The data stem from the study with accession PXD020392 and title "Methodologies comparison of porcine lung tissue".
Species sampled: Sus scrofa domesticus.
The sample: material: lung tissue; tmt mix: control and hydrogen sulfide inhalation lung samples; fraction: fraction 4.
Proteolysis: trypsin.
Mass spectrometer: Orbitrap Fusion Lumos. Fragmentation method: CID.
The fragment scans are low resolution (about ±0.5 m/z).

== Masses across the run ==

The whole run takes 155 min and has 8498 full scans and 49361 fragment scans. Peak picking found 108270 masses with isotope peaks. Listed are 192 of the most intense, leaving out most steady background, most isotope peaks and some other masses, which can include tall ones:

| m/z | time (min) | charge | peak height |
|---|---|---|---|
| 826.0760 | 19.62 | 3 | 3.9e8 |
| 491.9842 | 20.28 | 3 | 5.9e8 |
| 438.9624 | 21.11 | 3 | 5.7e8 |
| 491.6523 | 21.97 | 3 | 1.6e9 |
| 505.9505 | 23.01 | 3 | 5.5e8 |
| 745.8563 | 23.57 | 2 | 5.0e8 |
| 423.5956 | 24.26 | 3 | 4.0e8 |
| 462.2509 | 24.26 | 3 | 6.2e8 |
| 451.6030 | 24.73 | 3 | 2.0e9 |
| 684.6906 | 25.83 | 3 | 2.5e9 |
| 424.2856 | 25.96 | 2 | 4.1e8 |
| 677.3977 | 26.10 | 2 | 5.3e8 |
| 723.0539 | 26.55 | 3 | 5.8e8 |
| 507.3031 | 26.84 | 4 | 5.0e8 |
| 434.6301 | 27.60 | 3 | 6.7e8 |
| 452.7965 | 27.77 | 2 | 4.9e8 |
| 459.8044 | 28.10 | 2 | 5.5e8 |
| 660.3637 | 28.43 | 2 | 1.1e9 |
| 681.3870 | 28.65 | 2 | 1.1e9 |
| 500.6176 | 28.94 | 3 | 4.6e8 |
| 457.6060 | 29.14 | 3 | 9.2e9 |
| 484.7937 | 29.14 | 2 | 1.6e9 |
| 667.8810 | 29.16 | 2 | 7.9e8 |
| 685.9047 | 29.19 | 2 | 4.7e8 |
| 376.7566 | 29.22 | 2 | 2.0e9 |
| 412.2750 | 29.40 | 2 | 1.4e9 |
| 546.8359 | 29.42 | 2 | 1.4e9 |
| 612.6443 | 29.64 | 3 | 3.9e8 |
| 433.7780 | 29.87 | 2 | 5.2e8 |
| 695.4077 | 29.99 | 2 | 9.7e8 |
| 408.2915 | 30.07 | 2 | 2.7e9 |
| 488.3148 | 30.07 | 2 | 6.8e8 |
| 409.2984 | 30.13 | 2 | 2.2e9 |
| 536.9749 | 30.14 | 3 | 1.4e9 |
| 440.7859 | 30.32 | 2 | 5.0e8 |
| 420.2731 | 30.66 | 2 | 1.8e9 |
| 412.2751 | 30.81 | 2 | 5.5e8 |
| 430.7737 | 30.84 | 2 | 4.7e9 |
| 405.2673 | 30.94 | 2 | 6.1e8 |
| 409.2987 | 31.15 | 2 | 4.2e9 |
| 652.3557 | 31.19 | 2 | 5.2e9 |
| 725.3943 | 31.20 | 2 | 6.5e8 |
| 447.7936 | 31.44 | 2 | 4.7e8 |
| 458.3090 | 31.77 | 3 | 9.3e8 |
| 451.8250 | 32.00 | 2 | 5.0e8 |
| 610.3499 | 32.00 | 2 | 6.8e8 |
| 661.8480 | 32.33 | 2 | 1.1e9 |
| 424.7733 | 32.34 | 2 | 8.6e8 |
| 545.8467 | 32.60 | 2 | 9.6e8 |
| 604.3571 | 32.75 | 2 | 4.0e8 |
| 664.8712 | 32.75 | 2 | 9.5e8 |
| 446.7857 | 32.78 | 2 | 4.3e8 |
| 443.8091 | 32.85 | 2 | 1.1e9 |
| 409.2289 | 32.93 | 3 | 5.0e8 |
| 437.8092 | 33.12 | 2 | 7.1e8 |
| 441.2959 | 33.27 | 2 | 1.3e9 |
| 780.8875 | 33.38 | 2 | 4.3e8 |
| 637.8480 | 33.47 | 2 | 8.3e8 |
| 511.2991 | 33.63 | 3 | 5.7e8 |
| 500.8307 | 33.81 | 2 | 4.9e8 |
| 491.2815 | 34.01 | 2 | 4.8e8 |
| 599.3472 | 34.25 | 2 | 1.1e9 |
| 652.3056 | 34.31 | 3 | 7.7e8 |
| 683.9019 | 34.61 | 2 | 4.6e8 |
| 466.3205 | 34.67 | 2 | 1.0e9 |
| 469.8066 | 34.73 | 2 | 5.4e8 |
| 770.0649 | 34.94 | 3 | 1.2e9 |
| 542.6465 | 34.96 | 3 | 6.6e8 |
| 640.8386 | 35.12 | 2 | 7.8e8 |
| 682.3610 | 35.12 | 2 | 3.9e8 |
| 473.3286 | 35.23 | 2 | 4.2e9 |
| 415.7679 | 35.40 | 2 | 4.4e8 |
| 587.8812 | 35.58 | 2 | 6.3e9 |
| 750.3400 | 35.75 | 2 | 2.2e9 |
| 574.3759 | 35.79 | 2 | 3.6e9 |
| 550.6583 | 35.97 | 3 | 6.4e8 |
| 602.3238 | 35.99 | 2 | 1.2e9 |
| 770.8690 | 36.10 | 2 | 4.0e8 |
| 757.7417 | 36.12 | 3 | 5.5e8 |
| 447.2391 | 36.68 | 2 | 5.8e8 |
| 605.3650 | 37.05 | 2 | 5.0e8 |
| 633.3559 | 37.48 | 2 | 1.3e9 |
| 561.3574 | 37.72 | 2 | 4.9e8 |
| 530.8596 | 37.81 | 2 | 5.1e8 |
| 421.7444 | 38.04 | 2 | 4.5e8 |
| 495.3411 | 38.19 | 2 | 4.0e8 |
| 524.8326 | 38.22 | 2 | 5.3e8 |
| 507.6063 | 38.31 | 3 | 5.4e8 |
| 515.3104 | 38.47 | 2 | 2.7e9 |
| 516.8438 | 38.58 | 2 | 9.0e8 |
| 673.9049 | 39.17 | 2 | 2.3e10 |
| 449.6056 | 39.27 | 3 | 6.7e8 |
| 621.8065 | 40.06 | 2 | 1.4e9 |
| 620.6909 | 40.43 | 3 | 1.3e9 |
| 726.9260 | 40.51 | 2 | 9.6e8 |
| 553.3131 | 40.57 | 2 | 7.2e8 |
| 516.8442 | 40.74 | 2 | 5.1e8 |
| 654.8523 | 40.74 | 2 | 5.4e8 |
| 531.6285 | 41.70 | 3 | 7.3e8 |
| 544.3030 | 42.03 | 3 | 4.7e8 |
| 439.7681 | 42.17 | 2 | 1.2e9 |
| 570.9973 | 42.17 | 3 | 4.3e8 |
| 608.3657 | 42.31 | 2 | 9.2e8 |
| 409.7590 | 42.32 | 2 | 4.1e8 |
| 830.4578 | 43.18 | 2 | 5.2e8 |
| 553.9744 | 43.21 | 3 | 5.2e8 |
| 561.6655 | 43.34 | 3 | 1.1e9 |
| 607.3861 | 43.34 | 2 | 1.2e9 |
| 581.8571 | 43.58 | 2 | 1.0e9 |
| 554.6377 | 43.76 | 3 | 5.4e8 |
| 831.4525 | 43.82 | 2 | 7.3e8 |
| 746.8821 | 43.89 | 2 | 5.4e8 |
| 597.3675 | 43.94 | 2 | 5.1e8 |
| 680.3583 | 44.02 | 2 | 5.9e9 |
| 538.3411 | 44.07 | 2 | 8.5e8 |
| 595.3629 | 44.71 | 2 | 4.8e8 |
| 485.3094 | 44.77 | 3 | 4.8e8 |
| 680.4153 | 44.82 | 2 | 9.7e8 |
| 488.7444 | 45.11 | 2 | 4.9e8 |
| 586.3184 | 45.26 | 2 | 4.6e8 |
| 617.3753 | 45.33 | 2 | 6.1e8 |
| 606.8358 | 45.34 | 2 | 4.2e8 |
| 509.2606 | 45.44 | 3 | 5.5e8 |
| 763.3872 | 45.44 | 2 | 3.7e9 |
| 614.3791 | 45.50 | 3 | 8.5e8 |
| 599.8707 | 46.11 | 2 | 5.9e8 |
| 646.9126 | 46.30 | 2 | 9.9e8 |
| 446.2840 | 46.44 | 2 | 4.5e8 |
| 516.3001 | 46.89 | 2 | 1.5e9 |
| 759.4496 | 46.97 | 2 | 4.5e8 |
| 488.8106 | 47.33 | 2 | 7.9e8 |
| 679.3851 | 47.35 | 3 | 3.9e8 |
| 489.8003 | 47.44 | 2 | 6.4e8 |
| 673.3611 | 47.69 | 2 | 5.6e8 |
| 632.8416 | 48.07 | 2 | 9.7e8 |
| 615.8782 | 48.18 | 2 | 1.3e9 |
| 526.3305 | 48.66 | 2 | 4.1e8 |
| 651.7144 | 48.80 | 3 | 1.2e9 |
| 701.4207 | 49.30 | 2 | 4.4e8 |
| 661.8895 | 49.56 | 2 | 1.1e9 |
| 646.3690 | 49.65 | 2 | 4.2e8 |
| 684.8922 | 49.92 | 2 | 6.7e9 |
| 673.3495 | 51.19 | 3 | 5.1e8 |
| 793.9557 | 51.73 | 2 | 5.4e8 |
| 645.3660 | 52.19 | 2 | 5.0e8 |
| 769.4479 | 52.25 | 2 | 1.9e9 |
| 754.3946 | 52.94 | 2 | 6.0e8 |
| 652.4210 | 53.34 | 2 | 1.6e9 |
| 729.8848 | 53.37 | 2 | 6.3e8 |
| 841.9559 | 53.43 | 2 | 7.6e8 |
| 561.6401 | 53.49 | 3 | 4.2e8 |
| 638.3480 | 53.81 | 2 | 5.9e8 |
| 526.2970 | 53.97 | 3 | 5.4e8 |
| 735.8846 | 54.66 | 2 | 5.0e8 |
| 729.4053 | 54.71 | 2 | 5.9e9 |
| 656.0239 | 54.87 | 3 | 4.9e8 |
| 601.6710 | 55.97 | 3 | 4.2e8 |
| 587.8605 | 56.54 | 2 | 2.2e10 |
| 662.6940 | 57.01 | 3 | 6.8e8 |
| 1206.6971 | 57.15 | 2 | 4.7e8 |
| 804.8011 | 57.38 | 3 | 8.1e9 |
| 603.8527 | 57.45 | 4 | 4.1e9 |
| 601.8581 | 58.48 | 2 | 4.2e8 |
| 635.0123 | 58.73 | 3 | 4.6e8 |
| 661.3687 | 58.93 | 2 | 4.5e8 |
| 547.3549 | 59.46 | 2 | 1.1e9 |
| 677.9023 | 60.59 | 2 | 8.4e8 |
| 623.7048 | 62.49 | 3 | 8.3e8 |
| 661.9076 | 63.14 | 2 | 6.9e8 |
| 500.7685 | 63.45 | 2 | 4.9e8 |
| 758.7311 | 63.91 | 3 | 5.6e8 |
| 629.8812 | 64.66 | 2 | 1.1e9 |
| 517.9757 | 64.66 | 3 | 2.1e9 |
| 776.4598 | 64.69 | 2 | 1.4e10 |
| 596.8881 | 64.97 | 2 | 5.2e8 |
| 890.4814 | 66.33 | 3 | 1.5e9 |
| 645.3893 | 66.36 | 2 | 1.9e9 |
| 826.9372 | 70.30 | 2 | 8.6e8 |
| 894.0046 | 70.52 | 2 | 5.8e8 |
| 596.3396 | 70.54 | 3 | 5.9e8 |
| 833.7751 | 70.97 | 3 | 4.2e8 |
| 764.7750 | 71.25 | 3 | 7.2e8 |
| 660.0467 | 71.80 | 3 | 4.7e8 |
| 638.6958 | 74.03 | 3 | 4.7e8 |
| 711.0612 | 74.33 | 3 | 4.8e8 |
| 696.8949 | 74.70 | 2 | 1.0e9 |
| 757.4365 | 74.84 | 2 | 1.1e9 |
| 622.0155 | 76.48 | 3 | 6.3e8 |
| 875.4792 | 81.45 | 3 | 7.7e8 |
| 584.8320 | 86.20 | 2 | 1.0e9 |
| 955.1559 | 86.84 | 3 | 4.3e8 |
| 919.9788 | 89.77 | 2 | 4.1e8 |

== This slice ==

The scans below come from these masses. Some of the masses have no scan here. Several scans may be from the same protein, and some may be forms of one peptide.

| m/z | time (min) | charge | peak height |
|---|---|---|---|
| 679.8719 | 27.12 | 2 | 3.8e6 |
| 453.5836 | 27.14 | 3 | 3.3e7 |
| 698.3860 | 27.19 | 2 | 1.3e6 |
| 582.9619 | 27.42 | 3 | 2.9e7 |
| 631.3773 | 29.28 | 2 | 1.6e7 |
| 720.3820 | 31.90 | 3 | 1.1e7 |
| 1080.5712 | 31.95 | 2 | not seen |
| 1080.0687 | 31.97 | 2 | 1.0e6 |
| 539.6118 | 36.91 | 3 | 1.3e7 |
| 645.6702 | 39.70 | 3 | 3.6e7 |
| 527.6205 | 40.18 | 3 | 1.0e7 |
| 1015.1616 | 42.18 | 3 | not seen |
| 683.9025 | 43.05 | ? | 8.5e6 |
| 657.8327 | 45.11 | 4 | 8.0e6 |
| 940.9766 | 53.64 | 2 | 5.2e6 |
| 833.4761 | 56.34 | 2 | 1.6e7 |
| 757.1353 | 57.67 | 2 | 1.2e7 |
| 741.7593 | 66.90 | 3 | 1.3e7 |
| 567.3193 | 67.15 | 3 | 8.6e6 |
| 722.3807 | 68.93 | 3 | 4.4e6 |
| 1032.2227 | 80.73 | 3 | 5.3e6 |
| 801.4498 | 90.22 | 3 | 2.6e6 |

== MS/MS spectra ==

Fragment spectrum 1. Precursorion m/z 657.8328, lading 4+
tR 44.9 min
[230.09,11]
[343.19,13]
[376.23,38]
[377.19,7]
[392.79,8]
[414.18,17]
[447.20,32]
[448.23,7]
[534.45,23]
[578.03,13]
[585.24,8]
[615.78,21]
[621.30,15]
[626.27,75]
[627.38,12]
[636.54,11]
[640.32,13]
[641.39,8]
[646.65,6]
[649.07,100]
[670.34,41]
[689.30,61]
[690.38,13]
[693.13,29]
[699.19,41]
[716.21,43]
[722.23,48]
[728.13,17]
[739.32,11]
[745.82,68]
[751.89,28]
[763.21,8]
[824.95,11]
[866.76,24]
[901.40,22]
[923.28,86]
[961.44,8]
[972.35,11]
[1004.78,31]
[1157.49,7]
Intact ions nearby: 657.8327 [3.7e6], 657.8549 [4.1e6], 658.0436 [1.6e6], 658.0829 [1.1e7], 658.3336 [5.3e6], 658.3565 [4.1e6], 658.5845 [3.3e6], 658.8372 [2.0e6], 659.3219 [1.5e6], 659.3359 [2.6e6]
Call: (+229.16)-AHAFVVDC(+57.02)SDREDIYSSAK(+229.16)
How sure: fairly confident, 90%
Marked peaks:
[230.09,11] unassigned
[343.19,13] unassigned
[376.23,38] y1+
[377.19,7] y1+ M+1
[392.79,8] y5++
[414.18,17] unassigned
[447.20,32] y2+
[448.23,7] y2+ M+1
[534.45,23] y3+
[578.03,13] b13+++
[585.24,8] unassigned
[615.78,21] b14+++
[621.30,15] y4+
[626.27,75] unassigned
[627.38,12] unassigned
[636.54,11] unassigned
[640.32,13] y9-H2O++
[641.39,8] unassigned
[646.65,6] unassigned
[649.07,100] y9++
[670.34,41] b15+++
[689.30,61] unassigned
[690.38,13] unassigned
[693.13,29] unassigned
[699.19,41] b16+++
[716.21,43] unassigned
[722.23,48] unassigned
[728.13,17] b17+++
[739.32,11] unassigned
[745.82,68] unassigned
[751.89,28] b18+++
[763.21,8] unassigned
[824.95,11] unassigned
[866.76,24] b13++
[901.40,22] unassigned
[923.28,86] b14++
[961.44,8] unassigned
[972.35,11] unassigned
[1004.78,31] b15++
[1157.49,7] unassigned

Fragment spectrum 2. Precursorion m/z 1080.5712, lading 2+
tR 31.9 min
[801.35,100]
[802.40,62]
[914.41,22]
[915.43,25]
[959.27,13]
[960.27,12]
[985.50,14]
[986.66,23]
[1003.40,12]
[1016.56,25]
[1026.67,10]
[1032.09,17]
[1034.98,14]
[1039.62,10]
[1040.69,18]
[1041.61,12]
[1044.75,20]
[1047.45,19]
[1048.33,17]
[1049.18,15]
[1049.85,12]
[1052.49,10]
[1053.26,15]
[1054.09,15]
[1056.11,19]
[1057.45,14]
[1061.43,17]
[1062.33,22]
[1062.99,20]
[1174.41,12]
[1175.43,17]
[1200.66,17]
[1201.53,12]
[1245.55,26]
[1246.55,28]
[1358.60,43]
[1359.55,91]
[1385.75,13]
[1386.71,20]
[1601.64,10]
Call: (+229.16)-EEASQGQSQALPAQEK(+229.16) picked at isotope +1
How sure: fairly confident, 85%
Marked peaks:
[801.35,100] y5+
[802.40,62] y5+ M+1
[914.41,22] y6+
[915.43,25] unassigned
[959.27,13] b7+
[960.27,12] unassigned
[985.50,14] y7+
[986.66,23] unassigned
[1003.40,12] unassigned
[1016.56,25] unassigned
[1026.67,10] unassigned
[1032.09,17] unassigned
[1034.98,14] unassigned
[1039.62,10] unassigned
[1040.69,18] unassigned
[1041.61,12] unassigned
[1044.75,20] unassigned
[1047.45,19] unassigned
[1048.33,17] unassigned
[1049.18,15] unassigned
[1049.85,12] unassigned
[1052.49,10] unassigned
[1053.26,15] unassigned
[1054.09,15] unassigned
[1056.11,19] unassigned
[1057.45,14] unassigned
[1061.43,17] unassigned
[1062.33,22] unassigned
[1062.99,20] unassigned
[1174.41,12] b9+
[1175.43,17] unassigned
[1200.66,17] y9+
[1201.53,12] y9+ M+1
[1245.55,26] b10+
[1246.55,28] unassigned
[1358.60,43] b11+
[1359.55,91] unassigned
[1385.75,13] y11+
[1386.71,20] unassigned
[1601.64,10] unassigned

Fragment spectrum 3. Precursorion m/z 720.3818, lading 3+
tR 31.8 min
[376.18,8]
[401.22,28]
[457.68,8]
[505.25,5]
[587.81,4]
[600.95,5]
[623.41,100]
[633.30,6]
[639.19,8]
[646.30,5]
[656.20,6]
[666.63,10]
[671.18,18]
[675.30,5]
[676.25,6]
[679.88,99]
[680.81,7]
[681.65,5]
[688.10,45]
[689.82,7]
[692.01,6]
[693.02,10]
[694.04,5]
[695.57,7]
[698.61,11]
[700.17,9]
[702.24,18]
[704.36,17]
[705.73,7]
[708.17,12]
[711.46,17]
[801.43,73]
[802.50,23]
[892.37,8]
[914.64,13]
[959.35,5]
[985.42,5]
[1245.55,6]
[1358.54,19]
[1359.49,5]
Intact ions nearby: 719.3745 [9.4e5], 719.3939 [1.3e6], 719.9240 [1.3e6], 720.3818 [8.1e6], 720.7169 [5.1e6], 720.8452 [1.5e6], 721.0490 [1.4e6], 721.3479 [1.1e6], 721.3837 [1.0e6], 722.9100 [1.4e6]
Call: (+229.16)-EEASQGQSQALPAQEK(+229.16)
How sure: confident, 99%
Marked peaks:
[376.18,8] y1+
[401.22,28] y5++
[457.68,8] y6++
[505.25,5] y2+
[587.81,4] b9++
[600.95,5] y9++
[623.41,100] b10++
[633.30,6] y3+
[639.19,8] unassigned
[646.30,5] b4+
[656.20,6] unassigned
[666.63,10] unassigned
[671.18,18] unassigned
[675.30,5] unassigned
[676.25,6] unassigned
[679.88,99] b11++
[680.81,7] unassigned
[681.65,5] unassigned
[688.10,45] unassigned
[689.82,7] unassigned
[692.01,6] unassigned
[693.02,10] unassigned
[694.04,5] unassigned
[695.57,7] unassigned
[698.61,11] unassigned
[700.17,9] unassigned
[702.24,18] unassigned
[704.36,17] y4+
[705.73,7] unassigned
[708.17,12] unassigned
[711.46,17] unassigned
[801.43,73] y5+
[802.50,23] y5+ M+1
[892.37,8] unassigned
[914.64,13] y6+
[959.35,5] b7+
[985.42,5] y7+
[1245.55,6] b10+
[1358.54,19] b11+
[1359.49,5] b11+ M+1

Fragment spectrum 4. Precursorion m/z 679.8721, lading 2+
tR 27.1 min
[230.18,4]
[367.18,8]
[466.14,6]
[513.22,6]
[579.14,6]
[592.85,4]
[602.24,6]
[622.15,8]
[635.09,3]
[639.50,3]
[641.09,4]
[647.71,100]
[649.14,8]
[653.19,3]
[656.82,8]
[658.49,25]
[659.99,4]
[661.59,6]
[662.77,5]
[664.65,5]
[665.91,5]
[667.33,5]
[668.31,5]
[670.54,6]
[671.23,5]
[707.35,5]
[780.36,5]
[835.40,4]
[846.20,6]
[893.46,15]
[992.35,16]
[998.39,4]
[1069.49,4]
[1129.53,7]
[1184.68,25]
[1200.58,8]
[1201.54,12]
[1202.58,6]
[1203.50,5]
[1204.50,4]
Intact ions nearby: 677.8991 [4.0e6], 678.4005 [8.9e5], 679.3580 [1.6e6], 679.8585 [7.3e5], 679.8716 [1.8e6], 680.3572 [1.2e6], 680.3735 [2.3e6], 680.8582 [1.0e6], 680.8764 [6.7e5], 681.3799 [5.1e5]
Call: (+229.16)-HVLQQYADR
How sure: confident, 99%
Marked peaks:
[230.18,4] unassigned
[367.18,8] b1+
[466.14,6] b2+
[513.22,6] unassigned
[579.14,6] unassigned
[592.85,4] unassigned
[602.24,6] unassigned
[622.15,8] unassigned
[635.09,3] unassigned
[639.50,3] unassigned
[641.09,4] unassigned
[647.71,100] unassigned
[649.14,8] unassigned
[653.19,3] unassigned
[656.82,8] unassigned
[658.49,25] unassigned
[659.99,4] unassigned
[661.59,6] unassigned
[662.77,5] unassigned
[664.65,5] unassigned
[665.91,5] unassigned
[667.33,5] unassigned
[668.31,5] unassigned
[670.54,6] unassigned
[671.23,5] unassigned
[707.35,5] b4+
[780.36,5] y6+
[835.40,4] b5+
[846.20,6] unassigned
[893.46,15] y7+
[992.35,16] y8+
[998.39,4] b6+
[1069.49,4] b7+
[1129.53,7] unassigned
[1184.68,25] b8+
[1200.58,8] unassigned
[1201.54,12] unassigned
[1202.58,6] unassigned
[1203.50,5] unassigned
[1204.50,4] unassigned

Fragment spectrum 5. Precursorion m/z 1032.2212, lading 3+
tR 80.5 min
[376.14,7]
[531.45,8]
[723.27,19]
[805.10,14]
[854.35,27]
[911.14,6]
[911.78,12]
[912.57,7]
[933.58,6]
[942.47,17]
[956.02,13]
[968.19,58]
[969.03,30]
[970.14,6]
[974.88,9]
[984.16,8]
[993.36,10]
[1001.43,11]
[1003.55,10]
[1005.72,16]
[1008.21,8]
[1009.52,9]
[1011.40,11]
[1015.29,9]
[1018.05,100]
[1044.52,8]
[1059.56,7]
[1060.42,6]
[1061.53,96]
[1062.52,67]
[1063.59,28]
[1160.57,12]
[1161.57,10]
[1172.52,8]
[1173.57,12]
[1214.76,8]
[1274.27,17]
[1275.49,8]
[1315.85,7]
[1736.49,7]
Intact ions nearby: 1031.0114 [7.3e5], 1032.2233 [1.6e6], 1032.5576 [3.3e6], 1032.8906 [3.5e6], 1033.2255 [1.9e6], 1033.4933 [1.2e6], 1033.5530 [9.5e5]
Call: (+229.16)-VQETGDTVISNAYVDLVPTSDTLAK(+229.16)
How sure: tentative, 60%
Marked peaks:
[376.14,7] y1+
[531.45,8] y8++
[723.27,19] b12++
[805.10,14] unassigned
[854.35,27] b14++
[911.14,6] unassigned
[911.78,12] b15++
[912.57,7] unassigned
[933.58,6] unassigned
[942.47,17] b7-H2O+
[956.02,13] unassigned
[968.19,58] b16++
[969.03,30] unassigned
[970.14,6] unassigned
[974.88,9] unassigned
[984.16,8] unassigned
[993.36,10] unassigned
[1001.43,11] unassigned
[1003.55,10] unassigned
[1005.72,16] unassigned
[1008.21,8] unassigned
[1009.52,9] y17-H2O++
[1011.40,11] unassigned
[1015.29,9] unassigned
[1018.05,100] unassigned
[1044.52,8] y8-NH3+
[1059.56,7] b8+
[1060.42,6] unassigned
[1061.53,96] y8+
[1062.52,67] y8+ M+1
[1063.59,28] unassigned
[1160.57,12] y9+ or b20++
[1161.57,10] unassigned
[1172.52,8] b9+
[1173.57,12] unassigned
[1214.76,8] unassigned
[1274.27,17] unassigned
[1275.49,8] unassigned
[1315.85,7] b23-H2O++
[1736.49,7] unassigned

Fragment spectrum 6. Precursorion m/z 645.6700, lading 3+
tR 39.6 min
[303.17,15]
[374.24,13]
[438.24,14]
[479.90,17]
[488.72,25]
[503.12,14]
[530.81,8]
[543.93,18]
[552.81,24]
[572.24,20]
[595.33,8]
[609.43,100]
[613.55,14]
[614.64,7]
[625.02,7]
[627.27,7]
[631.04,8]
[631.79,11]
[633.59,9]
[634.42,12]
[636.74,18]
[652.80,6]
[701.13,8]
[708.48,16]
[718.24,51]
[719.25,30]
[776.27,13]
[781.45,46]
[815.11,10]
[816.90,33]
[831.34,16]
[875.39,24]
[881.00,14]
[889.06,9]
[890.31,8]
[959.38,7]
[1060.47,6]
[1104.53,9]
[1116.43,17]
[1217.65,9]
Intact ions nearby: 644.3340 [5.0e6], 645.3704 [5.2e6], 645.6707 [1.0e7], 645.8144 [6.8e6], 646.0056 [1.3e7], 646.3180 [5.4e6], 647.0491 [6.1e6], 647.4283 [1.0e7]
Call: (+229.16)-TTSQEVTQISQEAQR
How sure: confident, 99%
Marked peaks:
[303.17,15] y2+ or a1+
[374.24,13] y3+
[438.24,14] b6++
[479.90,17] b7-H2O++ or y8++
[488.72,25] b7++
[503.12,14] y4+
[530.81,8] y9++
[543.93,18] b8-H2O++
[552.81,24] b8++
[572.24,20] unassigned
[595.33,8] unassigned
[609.43,100] b9++
[613.55,14] unassigned
[614.64,7] unassigned
[625.02,7] unassigned
[627.27,7] unassigned
[631.04,8] y5+
[631.79,11] unassigned
[633.59,9] unassigned
[634.42,12] unassigned
[636.74,18] unassigned
[652.80,6] b10++
[701.13,8] y6-NH3+
[708.48,16] unassigned
[718.24,51] y6+
[719.25,30] y6+ M+1
[776.27,13] b5+
[781.45,46] b12++
[815.11,10] unassigned
[816.90,33] b13++
[831.34,16] y7+
[875.39,24] b6+
[881.00,14] b14++
[889.06,9] unassigned
[890.31,8] unassigned
[959.38,7] y8+
[1060.47,6] y9+
[1104.53,9] b8+
[1116.43,17] unassigned
[1217.65,9] b9+

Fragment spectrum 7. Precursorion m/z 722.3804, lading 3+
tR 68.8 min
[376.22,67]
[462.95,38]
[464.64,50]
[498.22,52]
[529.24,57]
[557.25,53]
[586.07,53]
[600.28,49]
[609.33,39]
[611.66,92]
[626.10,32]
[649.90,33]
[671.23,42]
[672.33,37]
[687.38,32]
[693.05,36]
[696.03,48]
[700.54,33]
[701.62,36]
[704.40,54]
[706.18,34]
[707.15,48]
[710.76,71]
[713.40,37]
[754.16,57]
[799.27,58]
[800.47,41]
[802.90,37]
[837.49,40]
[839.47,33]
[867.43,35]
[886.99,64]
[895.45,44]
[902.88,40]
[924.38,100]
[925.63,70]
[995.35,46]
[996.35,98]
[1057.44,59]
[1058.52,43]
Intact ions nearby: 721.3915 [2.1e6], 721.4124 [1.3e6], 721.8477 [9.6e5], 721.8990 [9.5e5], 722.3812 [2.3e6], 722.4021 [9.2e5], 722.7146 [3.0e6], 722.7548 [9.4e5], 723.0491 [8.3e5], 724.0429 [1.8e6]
Call: (+229.16)-LQEAQEELAGLQQHWR
How sure: confident, 99%
Marked peaks:
[376.22,67] unassigned
[462.95,38] unassigned
[464.64,50] unassigned
[498.22,52] y3+ or y8++
[529.24,57] unassigned
[557.25,53] unassigned
[586.07,53] unassigned
[600.28,49] b3+
[609.33,39] unassigned
[611.66,92] unassigned
[626.10,32] y4+
[649.90,33] b10++
[671.23,42] b4+
[672.33,37] unassigned
[687.38,32] unassigned
[693.05,36] unassigned
[696.03,48] unassigned
[700.54,33] unassigned
[701.62,36] unassigned
[704.40,54] unassigned
[706.18,34] b11++
[707.15,48] unassigned
[710.76,71] unassigned
[713.40,37] unassigned
[754.16,57] y5+
[799.27,58] b5+
[800.47,41] unassigned
[802.90,37] unassigned
[837.49,40] unassigned
[839.47,33] unassigned
[867.43,35] y6+
[886.99,64] unassigned
[895.45,44] unassigned
[902.88,40] b14++
[924.38,100] y7+
[925.63,70] unassigned
[995.35,46] y8+
[996.35,98] b15++
[1057.44,59] b7+
[1058.52,43] b7+ M+1

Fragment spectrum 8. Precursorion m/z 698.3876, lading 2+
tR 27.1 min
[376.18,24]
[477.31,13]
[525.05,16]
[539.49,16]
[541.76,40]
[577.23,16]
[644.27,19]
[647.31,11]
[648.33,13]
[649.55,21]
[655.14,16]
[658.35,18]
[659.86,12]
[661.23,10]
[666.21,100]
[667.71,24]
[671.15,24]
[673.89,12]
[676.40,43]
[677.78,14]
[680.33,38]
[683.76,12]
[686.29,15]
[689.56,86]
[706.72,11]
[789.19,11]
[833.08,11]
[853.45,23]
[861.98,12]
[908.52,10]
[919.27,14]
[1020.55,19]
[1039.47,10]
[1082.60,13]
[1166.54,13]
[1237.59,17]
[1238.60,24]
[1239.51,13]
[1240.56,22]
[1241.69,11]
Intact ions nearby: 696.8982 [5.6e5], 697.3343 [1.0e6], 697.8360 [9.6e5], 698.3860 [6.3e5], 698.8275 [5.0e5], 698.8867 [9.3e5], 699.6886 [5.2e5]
Call: (+229.16)-GSNTC(+57.02)GITK(+229.16)
How sure: fairly confident, 95%
Marked peaks:
[376.18,24] y1+
[477.31,13] y2+
[525.05,16] unassigned
[539.49,16] unassigned
[541.76,40] unassigned
[577.23,16] unassigned
[644.27,19] unassigned
[647.31,11] y4+
[648.33,13] unassigned
[649.55,21] unassigned
[655.14,16] unassigned
[658.35,18] unassigned
[659.86,12] unassigned
[661.23,10] unassigned
[666.21,100] unassigned
[667.71,24] unassigned
[671.15,24] unassigned
[673.89,12] unassigned
[676.40,43] unassigned
[677.78,14] unassigned
[680.33,38] unassigned
[683.76,12] unassigned
[686.29,15] unassigned
[689.56,86] parent-H2O++
[706.72,11] unassigned
[789.19,11] b6-NH3+
[833.08,11] unassigned
[853.45,23] unassigned
[861.98,12] unassigned
[908.52,10] y6+
[919.27,14] b7+
[1020.55,19] b8+
[1039.47,10] unassigned
[1082.60,13] unassigned
[1166.54,13] unassigned
[1237.59,17] unassigned
[1238.60,24] unassigned
[1239.51,13] unassigned
[1240.56,22] unassigned
[1241.69,11] unassigned

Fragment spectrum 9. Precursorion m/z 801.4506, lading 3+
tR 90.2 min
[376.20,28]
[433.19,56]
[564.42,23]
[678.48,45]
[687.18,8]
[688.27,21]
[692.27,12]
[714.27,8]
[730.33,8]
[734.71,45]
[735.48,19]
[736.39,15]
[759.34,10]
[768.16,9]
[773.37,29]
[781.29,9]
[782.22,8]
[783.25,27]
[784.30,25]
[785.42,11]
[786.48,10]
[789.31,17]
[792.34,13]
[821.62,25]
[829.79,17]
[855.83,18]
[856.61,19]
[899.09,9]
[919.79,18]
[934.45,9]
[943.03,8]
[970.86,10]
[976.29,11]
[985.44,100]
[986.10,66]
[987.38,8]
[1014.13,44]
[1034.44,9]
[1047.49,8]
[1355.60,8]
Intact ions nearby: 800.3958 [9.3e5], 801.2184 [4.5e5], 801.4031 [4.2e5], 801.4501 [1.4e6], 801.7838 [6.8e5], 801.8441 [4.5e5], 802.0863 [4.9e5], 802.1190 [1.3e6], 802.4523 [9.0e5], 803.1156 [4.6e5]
Call: (+229.16)-LEELNQTGQILLEQMGK(+229.16)
How sure: confident, 99%
Marked peaks:
[376.20,28] y1+
[433.19,56] y2+
[564.42,23] y3+
[678.48,45] b10++
[687.18,8] unassigned
[688.27,21] unassigned
[692.27,12] y4+
[714.27,8] b4+
[730.33,8] unassigned
[734.71,45] b11++
[735.48,19] unassigned
[736.39,15] unassigned
[759.34,10] unassigned
[768.16,9] unassigned
[773.37,29] unassigned
[781.29,9] unassigned
[782.22,8] unassigned
[783.25,27] unassigned
[784.30,25] unassigned
[785.42,11] unassigned
[786.48,10] unassigned
[789.31,17] unassigned
[792.34,13] unassigned
[821.62,25] y5+
[829.79,17] unassigned
[855.83,18] b13++
[856.61,19] unassigned
[899.09,9] unassigned
[919.79,18] b14++
[934.45,9] y6+
[943.03,8] unassigned
[970.86,10] unassigned
[976.29,11] unassigned
[985.44,100] b15++
[986.10,66] unassigned
[987.38,8] unassigned
[1014.13,44] b16++
[1034.44,9] unassigned
[1047.49,8] y7+
[1355.60,8] b10+

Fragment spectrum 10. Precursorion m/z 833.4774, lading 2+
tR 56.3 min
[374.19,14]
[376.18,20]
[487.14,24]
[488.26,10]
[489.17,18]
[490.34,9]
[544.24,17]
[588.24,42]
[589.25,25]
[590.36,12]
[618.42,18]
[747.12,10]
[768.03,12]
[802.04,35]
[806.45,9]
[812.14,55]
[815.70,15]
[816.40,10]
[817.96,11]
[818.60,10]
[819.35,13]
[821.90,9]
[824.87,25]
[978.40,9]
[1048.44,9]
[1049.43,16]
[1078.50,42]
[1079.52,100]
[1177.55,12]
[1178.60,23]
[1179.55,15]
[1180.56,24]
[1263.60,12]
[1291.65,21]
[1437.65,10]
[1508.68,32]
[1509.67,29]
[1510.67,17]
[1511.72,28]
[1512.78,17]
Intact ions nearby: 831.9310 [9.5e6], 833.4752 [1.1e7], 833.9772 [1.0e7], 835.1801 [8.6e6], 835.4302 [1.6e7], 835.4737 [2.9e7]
Call: (+229.16)-GSLTPYAEELK(+229.16)
How sure: confident, 99%
Marked peaks:
[374.19,14] b2+
[376.18,20] y1+
[487.14,24] b3+
[488.26,10] b3+ M+1
[489.17,18] y2+
[490.34,9] unassigned
[544.24,17] unassigned
[588.24,42] b4+
[589.25,25] unassigned
[590.36,12] unassigned
[618.42,18] y3+
[747.12,10] unassigned
[768.03,12] unassigned
[802.04,35] unassigned
[806.45,9] unassigned
[812.14,55] unassigned
[815.70,15] unassigned
[816.40,10] unassigned
[817.96,11] unassigned
[818.60,10] unassigned
[819.35,13] unassigned
[821.90,9] unassigned
[824.87,25] unassigned
[978.40,9] unassigned
[1048.44,9] b8+
[1049.43,16] unassigned
[1078.50,42] y7+
[1079.52,100] unassigned
[1177.55,12] b9+
[1178.60,23] unassigned
[1179.55,15] y8+
[1180.56,24] unassigned
[1263.60,12] unassigned
[1291.65,21] unassigned
[1437.65,10] unassigned
[1508.68,32] unassigned
[1509.67,29] unassigned
[1510.67,17] unassigned
[1511.72,28] unassigned
[1512.78,17] unassigned

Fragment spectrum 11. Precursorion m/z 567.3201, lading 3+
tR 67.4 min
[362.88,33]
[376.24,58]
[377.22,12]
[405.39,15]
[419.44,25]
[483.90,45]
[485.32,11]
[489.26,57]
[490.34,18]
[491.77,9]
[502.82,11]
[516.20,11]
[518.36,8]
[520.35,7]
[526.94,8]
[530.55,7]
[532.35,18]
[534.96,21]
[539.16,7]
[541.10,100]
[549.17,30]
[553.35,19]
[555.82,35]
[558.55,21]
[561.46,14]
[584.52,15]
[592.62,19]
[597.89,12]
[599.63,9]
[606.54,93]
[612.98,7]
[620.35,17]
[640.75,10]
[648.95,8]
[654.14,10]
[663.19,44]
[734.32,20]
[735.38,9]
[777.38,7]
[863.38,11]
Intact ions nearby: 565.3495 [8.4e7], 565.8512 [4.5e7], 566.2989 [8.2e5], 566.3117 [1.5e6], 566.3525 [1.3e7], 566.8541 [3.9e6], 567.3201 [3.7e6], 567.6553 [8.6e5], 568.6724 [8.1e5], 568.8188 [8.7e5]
Call: (+229.16)-LEHDIENMLK(+229.16)
How sure: confident, 99%
Marked peaks:
[362.88,33] b4++
[376.24,58] y1+
[377.22,12] y1+ M+1
[405.39,15] unassigned
[419.44,25] b5++
[483.90,45] b6++
[485.32,11] unassigned
[489.26,57] y2+
[490.34,18] y2+ M+1
[491.77,9] unassigned
[502.82,11] unassigned
[516.20,11] unassigned
[518.36,8] unassigned
[520.35,7] unassigned
[526.94,8] unassigned
[530.55,7] unassigned
[532.35,18] unassigned
[534.96,21] unassigned
[539.16,7] unassigned
[541.10,100] b7++
[549.17,30] unassigned
[553.35,19] unassigned
[555.82,35] unassigned
[558.55,21] unassigned
[561.46,14] parent-H2O+++
[584.52,15] unassigned
[592.62,19] unassigned
[597.89,12] unassigned
[599.63,9] unassigned
[606.54,93] b8++
[612.98,7] unassigned
[620.35,17] y3+
[640.75,10] unassigned
[648.95,8] unassigned
[654.14,10] unassigned
[663.19,44] b9++
[734.32,20] y4+
[735.38,9] y4+ M+1
[777.38,7] unassigned
[863.38,11] y5+

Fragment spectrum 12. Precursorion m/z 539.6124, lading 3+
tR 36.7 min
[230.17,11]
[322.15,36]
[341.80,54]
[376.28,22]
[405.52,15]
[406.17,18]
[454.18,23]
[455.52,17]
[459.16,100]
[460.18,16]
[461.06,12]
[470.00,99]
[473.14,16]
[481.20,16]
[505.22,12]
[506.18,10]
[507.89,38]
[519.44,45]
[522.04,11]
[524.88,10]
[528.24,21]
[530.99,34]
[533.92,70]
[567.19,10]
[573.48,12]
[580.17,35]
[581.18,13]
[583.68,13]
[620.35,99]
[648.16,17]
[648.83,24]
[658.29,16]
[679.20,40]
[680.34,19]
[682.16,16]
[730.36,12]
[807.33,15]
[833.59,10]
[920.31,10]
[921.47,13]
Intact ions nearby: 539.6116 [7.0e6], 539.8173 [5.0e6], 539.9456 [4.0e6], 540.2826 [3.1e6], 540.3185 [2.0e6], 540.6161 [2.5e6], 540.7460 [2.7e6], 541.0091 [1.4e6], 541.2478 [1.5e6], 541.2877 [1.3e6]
Call: (+229.16)-SHLDQQVEEFR
How sure: confident, 99%
Marked peaks:
[230.17,11] unassigned
[322.15,36] y2+
[341.80,54] b4++
[376.28,22] unassigned
[405.52,15] unassigned
[406.17,18] b5++
[454.18,23] b2+
[455.52,17] unassigned
[459.16,100] unassigned
[460.18,16] unassigned
[461.06,12] unassigned
[470.00,99] b6++
[473.14,16] unassigned
[481.20,16] unassigned
[505.22,12] unassigned
[506.18,10] unassigned
[507.89,38] unassigned
[519.44,45] b7++
[522.04,11] unassigned
[524.88,10] unassigned
[528.24,21] unassigned
[530.99,34] unassigned
[533.92,70] parent-H2O+++
[567.19,10] b3+
[573.48,12] unassigned
[580.17,35] y4+
[581.18,13] y4+ M+1
[583.68,13] b8++
[620.35,99] unassigned
[648.16,17] b9++
[648.83,24] unassigned
[658.29,16] unassigned
[679.20,40] y5+
[680.34,19] y5+ M+1
[682.16,16] b4+
[730.36,12] unassigned
[807.33,15] y6+
[833.59,10] unassigned
[920.31,10] unassigned
[921.47,13] unassigned

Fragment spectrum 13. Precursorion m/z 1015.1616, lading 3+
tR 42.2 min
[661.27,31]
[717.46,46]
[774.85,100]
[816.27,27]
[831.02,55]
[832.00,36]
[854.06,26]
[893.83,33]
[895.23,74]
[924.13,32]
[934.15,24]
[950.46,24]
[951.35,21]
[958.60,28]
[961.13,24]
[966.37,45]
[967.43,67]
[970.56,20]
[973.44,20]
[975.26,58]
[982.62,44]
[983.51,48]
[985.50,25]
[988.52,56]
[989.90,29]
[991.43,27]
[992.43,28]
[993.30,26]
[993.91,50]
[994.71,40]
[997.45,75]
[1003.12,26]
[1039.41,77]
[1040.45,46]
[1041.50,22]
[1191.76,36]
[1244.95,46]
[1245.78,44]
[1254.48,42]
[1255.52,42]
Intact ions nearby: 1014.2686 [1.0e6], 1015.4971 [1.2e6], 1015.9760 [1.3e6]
Call: (+229.16)-K(+229.16)EC(+57.02)EEGEINIQGSAPEEEPEGPR picked at isotope +1
How sure: tentative, 40%
Could also be: (+229.16)-K(+229.16)EC(+57.02)EEGEIN(+0.98)IQGSAPEEEPEGPR (doubtful, 25%); (+229.16)-K(+229.16)EC(+57.02)EEGEINIQ(+0.98)GSAPEEEPEGPR (doubtful, 5%)
The 1 Da shift has two readings: isotope or deamidation.
Marked peaks (top candidate):
[661.27,31] unassigned
[717.46,46] b8++
[774.85,100] unassigned
[816.27,27] unassigned
[831.02,55] b10++
[832.00,36] unassigned
[854.06,26] unassigned
[893.83,33] unassigned
[895.23,74] b11++
[924.13,32] unassigned
[934.15,24] unassigned
[950.46,24] unassigned
[951.35,21] unassigned
[958.60,28] unassigned
[961.13,24] unassigned
[966.37,45] unassigned
[967.43,67] b13++
[970.56,20] unassigned
[973.44,20] unassigned
[975.26,58] unassigned
[982.62,44] unassigned
[983.51,48] unassigned
[985.50,25] unassigned
[988.52,56] unassigned
[989.90,29] unassigned
[991.43,27] unassigned
[992.43,28] unassigned
[993.30,26] unassigned
[993.91,50] unassigned
[994.71,40] unassigned
[997.45,75] unassigned
[1003.12,26] unassigned
[1039.41,77] y9+
[1040.45,46] y9+ M+1
[1041.50,22] unassigned
[1191.76,36] b6+
[1244.95,46] b18++
[1245.78,44] unassigned
[1254.48,42] y12+
[1255.52,42] unassigned

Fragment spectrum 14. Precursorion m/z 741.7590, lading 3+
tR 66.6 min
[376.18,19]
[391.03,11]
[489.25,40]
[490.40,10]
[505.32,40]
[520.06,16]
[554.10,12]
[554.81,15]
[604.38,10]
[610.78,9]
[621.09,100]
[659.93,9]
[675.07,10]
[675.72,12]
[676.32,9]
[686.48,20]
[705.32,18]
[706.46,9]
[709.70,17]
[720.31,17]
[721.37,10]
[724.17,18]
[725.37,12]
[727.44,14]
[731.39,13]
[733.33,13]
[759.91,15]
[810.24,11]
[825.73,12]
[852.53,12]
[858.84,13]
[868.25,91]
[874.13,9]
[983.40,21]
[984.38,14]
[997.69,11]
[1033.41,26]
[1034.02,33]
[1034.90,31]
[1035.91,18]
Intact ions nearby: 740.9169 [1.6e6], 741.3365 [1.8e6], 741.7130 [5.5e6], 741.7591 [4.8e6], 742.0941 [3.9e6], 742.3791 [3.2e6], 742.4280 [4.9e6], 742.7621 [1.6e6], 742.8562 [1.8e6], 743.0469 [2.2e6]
Call: (+229.16)-SGK(+229.16)PPISDMFTDLK(+229.16)
How sure: confident, 99%
Marked peaks:
[376.18,19] y1+
[391.03,11] unassigned
[489.25,40] y2+
[490.40,10] y2+ M+1
[505.32,40] unassigned
[520.06,16] unassigned
[554.10,12] unassigned
[554.81,15] unassigned
[604.38,10] y3+
[610.78,9] unassigned
[621.09,100] b8++
[659.93,9] unassigned
[675.07,10] unassigned
[675.72,12] unassigned
[676.32,9] unassigned
[686.48,20] b9++
[705.32,18] y4+
[706.46,9] y4+ M+1
[709.70,17] unassigned
[720.31,17] unassigned
[721.37,10] unassigned
[724.17,18] unassigned
[725.37,12] unassigned
[727.44,14] unassigned
[731.39,13] b3+
[733.33,13] unassigned
[759.91,15] b10++
[810.24,11] unassigned
[825.73,12] unassigned
[852.53,12] y5+
[858.84,13] b12-H2O++
[868.25,91] b12++
[874.13,9] unassigned
[983.40,21] y6+
[984.38,14] y6+ M+1
[997.69,11] unassigned
[1033.41,26] unassigned
[1034.02,33] unassigned
[1034.90,31] unassigned
[1035.91,18] unassigned

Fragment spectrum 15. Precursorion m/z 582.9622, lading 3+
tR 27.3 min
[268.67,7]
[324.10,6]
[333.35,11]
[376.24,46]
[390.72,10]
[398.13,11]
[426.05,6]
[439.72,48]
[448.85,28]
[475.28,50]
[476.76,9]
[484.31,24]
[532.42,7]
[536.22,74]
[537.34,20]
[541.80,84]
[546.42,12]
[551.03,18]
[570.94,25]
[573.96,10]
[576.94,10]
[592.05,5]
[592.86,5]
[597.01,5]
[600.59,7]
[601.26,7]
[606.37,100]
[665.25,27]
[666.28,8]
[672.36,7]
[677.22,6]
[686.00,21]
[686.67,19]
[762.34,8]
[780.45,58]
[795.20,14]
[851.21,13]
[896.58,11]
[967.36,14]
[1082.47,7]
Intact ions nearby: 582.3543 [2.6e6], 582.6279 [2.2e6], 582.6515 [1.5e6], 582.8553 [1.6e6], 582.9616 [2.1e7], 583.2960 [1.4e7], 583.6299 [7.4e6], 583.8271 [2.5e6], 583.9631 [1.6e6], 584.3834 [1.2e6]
Call: (+229.16)-HGLEETADEC(+57.02)K(+229.16)
How sure: confident, 99%
Marked peaks:
[268.67,7] y2++
[324.10,6] unassigned
[333.35,11] unassigned
[376.24,46] y1+
[390.72,10] y4++
[398.13,11] b5++
[426.05,6] y5++
[439.72,48] b6-H2O++
[448.85,28] b6++
[475.28,50] b7-H2O++
[476.76,9] y6++
[484.31,24] b7++
[532.42,7] unassigned
[536.22,74] y2+
[537.34,20] unassigned
[541.80,84] unassigned
[546.42,12] unassigned
[551.03,18] unassigned
[570.94,25] unassigned
[573.96,10] unassigned
[576.94,10] parent-H2O+++
[592.05,5] unassigned
[592.86,5] unassigned
[597.01,5] unassigned
[600.59,7] unassigned
[601.26,7] unassigned
[606.37,100] b9++
[665.25,27] y3+
[666.28,8] unassigned
[672.36,7] unassigned
[677.22,6] b10-H2O++
[686.00,21] b10++
[686.67,19] unassigned
[762.34,8] y4-H2O+
[780.45,58] y4+
[795.20,14] b5+
[851.21,13] y5+
[896.58,11] b6+
[967.36,14] b7+
[1082.47,7] b8+

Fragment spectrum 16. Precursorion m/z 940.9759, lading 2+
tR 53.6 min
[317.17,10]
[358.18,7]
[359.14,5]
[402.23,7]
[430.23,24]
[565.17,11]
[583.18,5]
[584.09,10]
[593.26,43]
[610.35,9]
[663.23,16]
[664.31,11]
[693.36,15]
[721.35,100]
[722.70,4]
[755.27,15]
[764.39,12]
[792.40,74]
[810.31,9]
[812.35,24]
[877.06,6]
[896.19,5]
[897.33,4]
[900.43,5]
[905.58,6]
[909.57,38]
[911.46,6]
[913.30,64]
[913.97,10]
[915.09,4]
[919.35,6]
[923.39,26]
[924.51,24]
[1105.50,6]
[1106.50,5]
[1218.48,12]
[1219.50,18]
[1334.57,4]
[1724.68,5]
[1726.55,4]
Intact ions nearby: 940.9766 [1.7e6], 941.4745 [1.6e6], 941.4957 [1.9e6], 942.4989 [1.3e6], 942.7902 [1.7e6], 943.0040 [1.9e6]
Call: (+229.16)-GNFDITC(+57.02)NQLQSVR
How sure: tentative, 60%
Marked peaks:
[317.17,10] unassigned
[358.18,7] unassigned
[359.14,5] unassigned
[402.23,7] unassigned
[430.23,24] unassigned
[565.17,11] unassigned
[583.18,5] unassigned
[584.09,10] y5-H2O+
[593.26,43] unassigned
[610.35,9] unassigned
[663.23,16] b4+
[664.31,11] unassigned
[693.36,15] unassigned
[721.35,100] unassigned
[722.70,4] unassigned
[755.27,15] unassigned
[764.39,12] unassigned
[792.40,74] unassigned
[810.31,9] unassigned
[812.35,24] unassigned
[877.06,6] unassigned
[896.19,5] unassigned
[897.33,4] unassigned
[900.43,5] unassigned
[905.58,6] unassigned
[909.57,38] unassigned
[911.46,6] unassigned
[913.30,64] unassigned
[913.97,10] unassigned
[915.09,4] unassigned
[919.35,6] unassigned
[923.39,26] unassigned
[924.51,24] unassigned
[1105.50,6] y9+
[1106.50,5] y9+ M+1
[1218.48,12] y10+
[1219.50,18] unassigned
[1334.57,4] unassigned
[1724.68,5] unassigned
[1726.55,4] unassigned

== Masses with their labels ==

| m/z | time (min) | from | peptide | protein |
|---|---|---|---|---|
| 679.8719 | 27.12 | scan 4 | (+229.16)-HVLQQYADR | Peroxisomal multifunctional enzyme type 2 (A0A8D1VGU5) |
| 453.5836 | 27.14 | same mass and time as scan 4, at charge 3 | (+229.16)-HVLQQYADR | Peroxisomal multifunctional enzyme type 2 (A0A8D1VGU5) |
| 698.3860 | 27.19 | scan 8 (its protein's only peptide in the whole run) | (+229.16)-GSNTC(+57.02)GITK(+229.16) | CTSW (rests on one peptide) |
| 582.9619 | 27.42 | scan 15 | (+229.16)-HGLEETADEC(+57.02)K(+229.16) | Estradiol 17-beta-dehydrogenase 11 (A0A8D1YTF9) |
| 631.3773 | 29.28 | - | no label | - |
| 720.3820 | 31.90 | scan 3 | (+229.16)-EEASQGQSQALPAQEK(+229.16) | APOA4 |
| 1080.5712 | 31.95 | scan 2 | (+229.16)-EEASQGQSQALPAQEK(+229.16) picked at isotope +1 | APOA4 |
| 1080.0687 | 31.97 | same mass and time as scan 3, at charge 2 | (+229.16)-EEASQGQSQALPAQEK(+229.16) | APOA4 |
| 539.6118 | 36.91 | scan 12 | (+229.16)-SHLDQQVEEFR | APOA4 |
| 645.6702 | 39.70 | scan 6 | (+229.16)-TTSQEVTQISQEAQR | HADHA |
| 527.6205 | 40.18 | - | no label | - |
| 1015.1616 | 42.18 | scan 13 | (+229.16)-K(+229.16)EC(+57.02)EEGEINIQGSAPEEEPEGPR picked at isotope +1 (only a guess) | Utrophin (A0A4X1VQ13), if the peptide is right |
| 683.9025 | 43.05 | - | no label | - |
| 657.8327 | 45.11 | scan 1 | (+229.16)-AHAFVVDC(+57.02)SDREDIYSSAK(+229.16) | Estradiol 17-beta-dehydrogenase 11 (A0A8D1YTF9) |
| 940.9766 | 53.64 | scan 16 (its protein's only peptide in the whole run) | (+229.16)-GNFDITC(+57.02)NQLQSVR (uncertain) | PMAP23, if the peptide is right (rests on one peptide) |
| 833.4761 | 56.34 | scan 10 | (+229.16)-GSLTPYAEELK(+229.16) | APOA4 |
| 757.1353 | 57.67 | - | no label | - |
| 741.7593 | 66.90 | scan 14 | (+229.16)-SGK(+229.16)PPISDMFTDLK(+229.16) | Utrophin (A0A4X1VQ13) |
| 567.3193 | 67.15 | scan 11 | (+229.16)-LEHDIENMLK(+229.16) | Utrophin (A0A4X1VQ13) |
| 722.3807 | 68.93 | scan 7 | (+229.16)-LQEAQEELAGLQQHWR | CAP-Gly domain-containing linker protein 2 isoform 1 (A0A480ZC61) |
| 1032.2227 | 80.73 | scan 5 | (+229.16)-VQETGDTVISNAYVDLVPTSDTLAK(+229.16) (uncertain) | Peroxisomal multifunctional enzyme type 2 (A0A8D1VGU5), if the peptide is right |
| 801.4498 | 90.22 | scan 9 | (+229.16)-LEELNQTGQILLEQMGK(+229.16) | Utrophin (A0A4X1VQ13) |

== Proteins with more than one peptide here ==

- Scans 1 and 15: 2 peptides of Estradiol 17-beta-dehydrogenase 11 (A0A8D1YTF9). These scans cover residues 98-108 and 114-132 of its 327 residues.
- Scans 2, 3, 10 and 12: 3 peptides of Apolipoprotein A-IV (APOA4, O46409). These scans cover residues 199-209, 294-304 and 360-375 of its 382 residues.
- Scans 9, 11 and 14: 3 peptides of Utrophin (A0A4X1VQ13). These scans cover residues 48-61, 745-761 and 1779-1788 of its 3451 residues. Scan 13 may belong here too.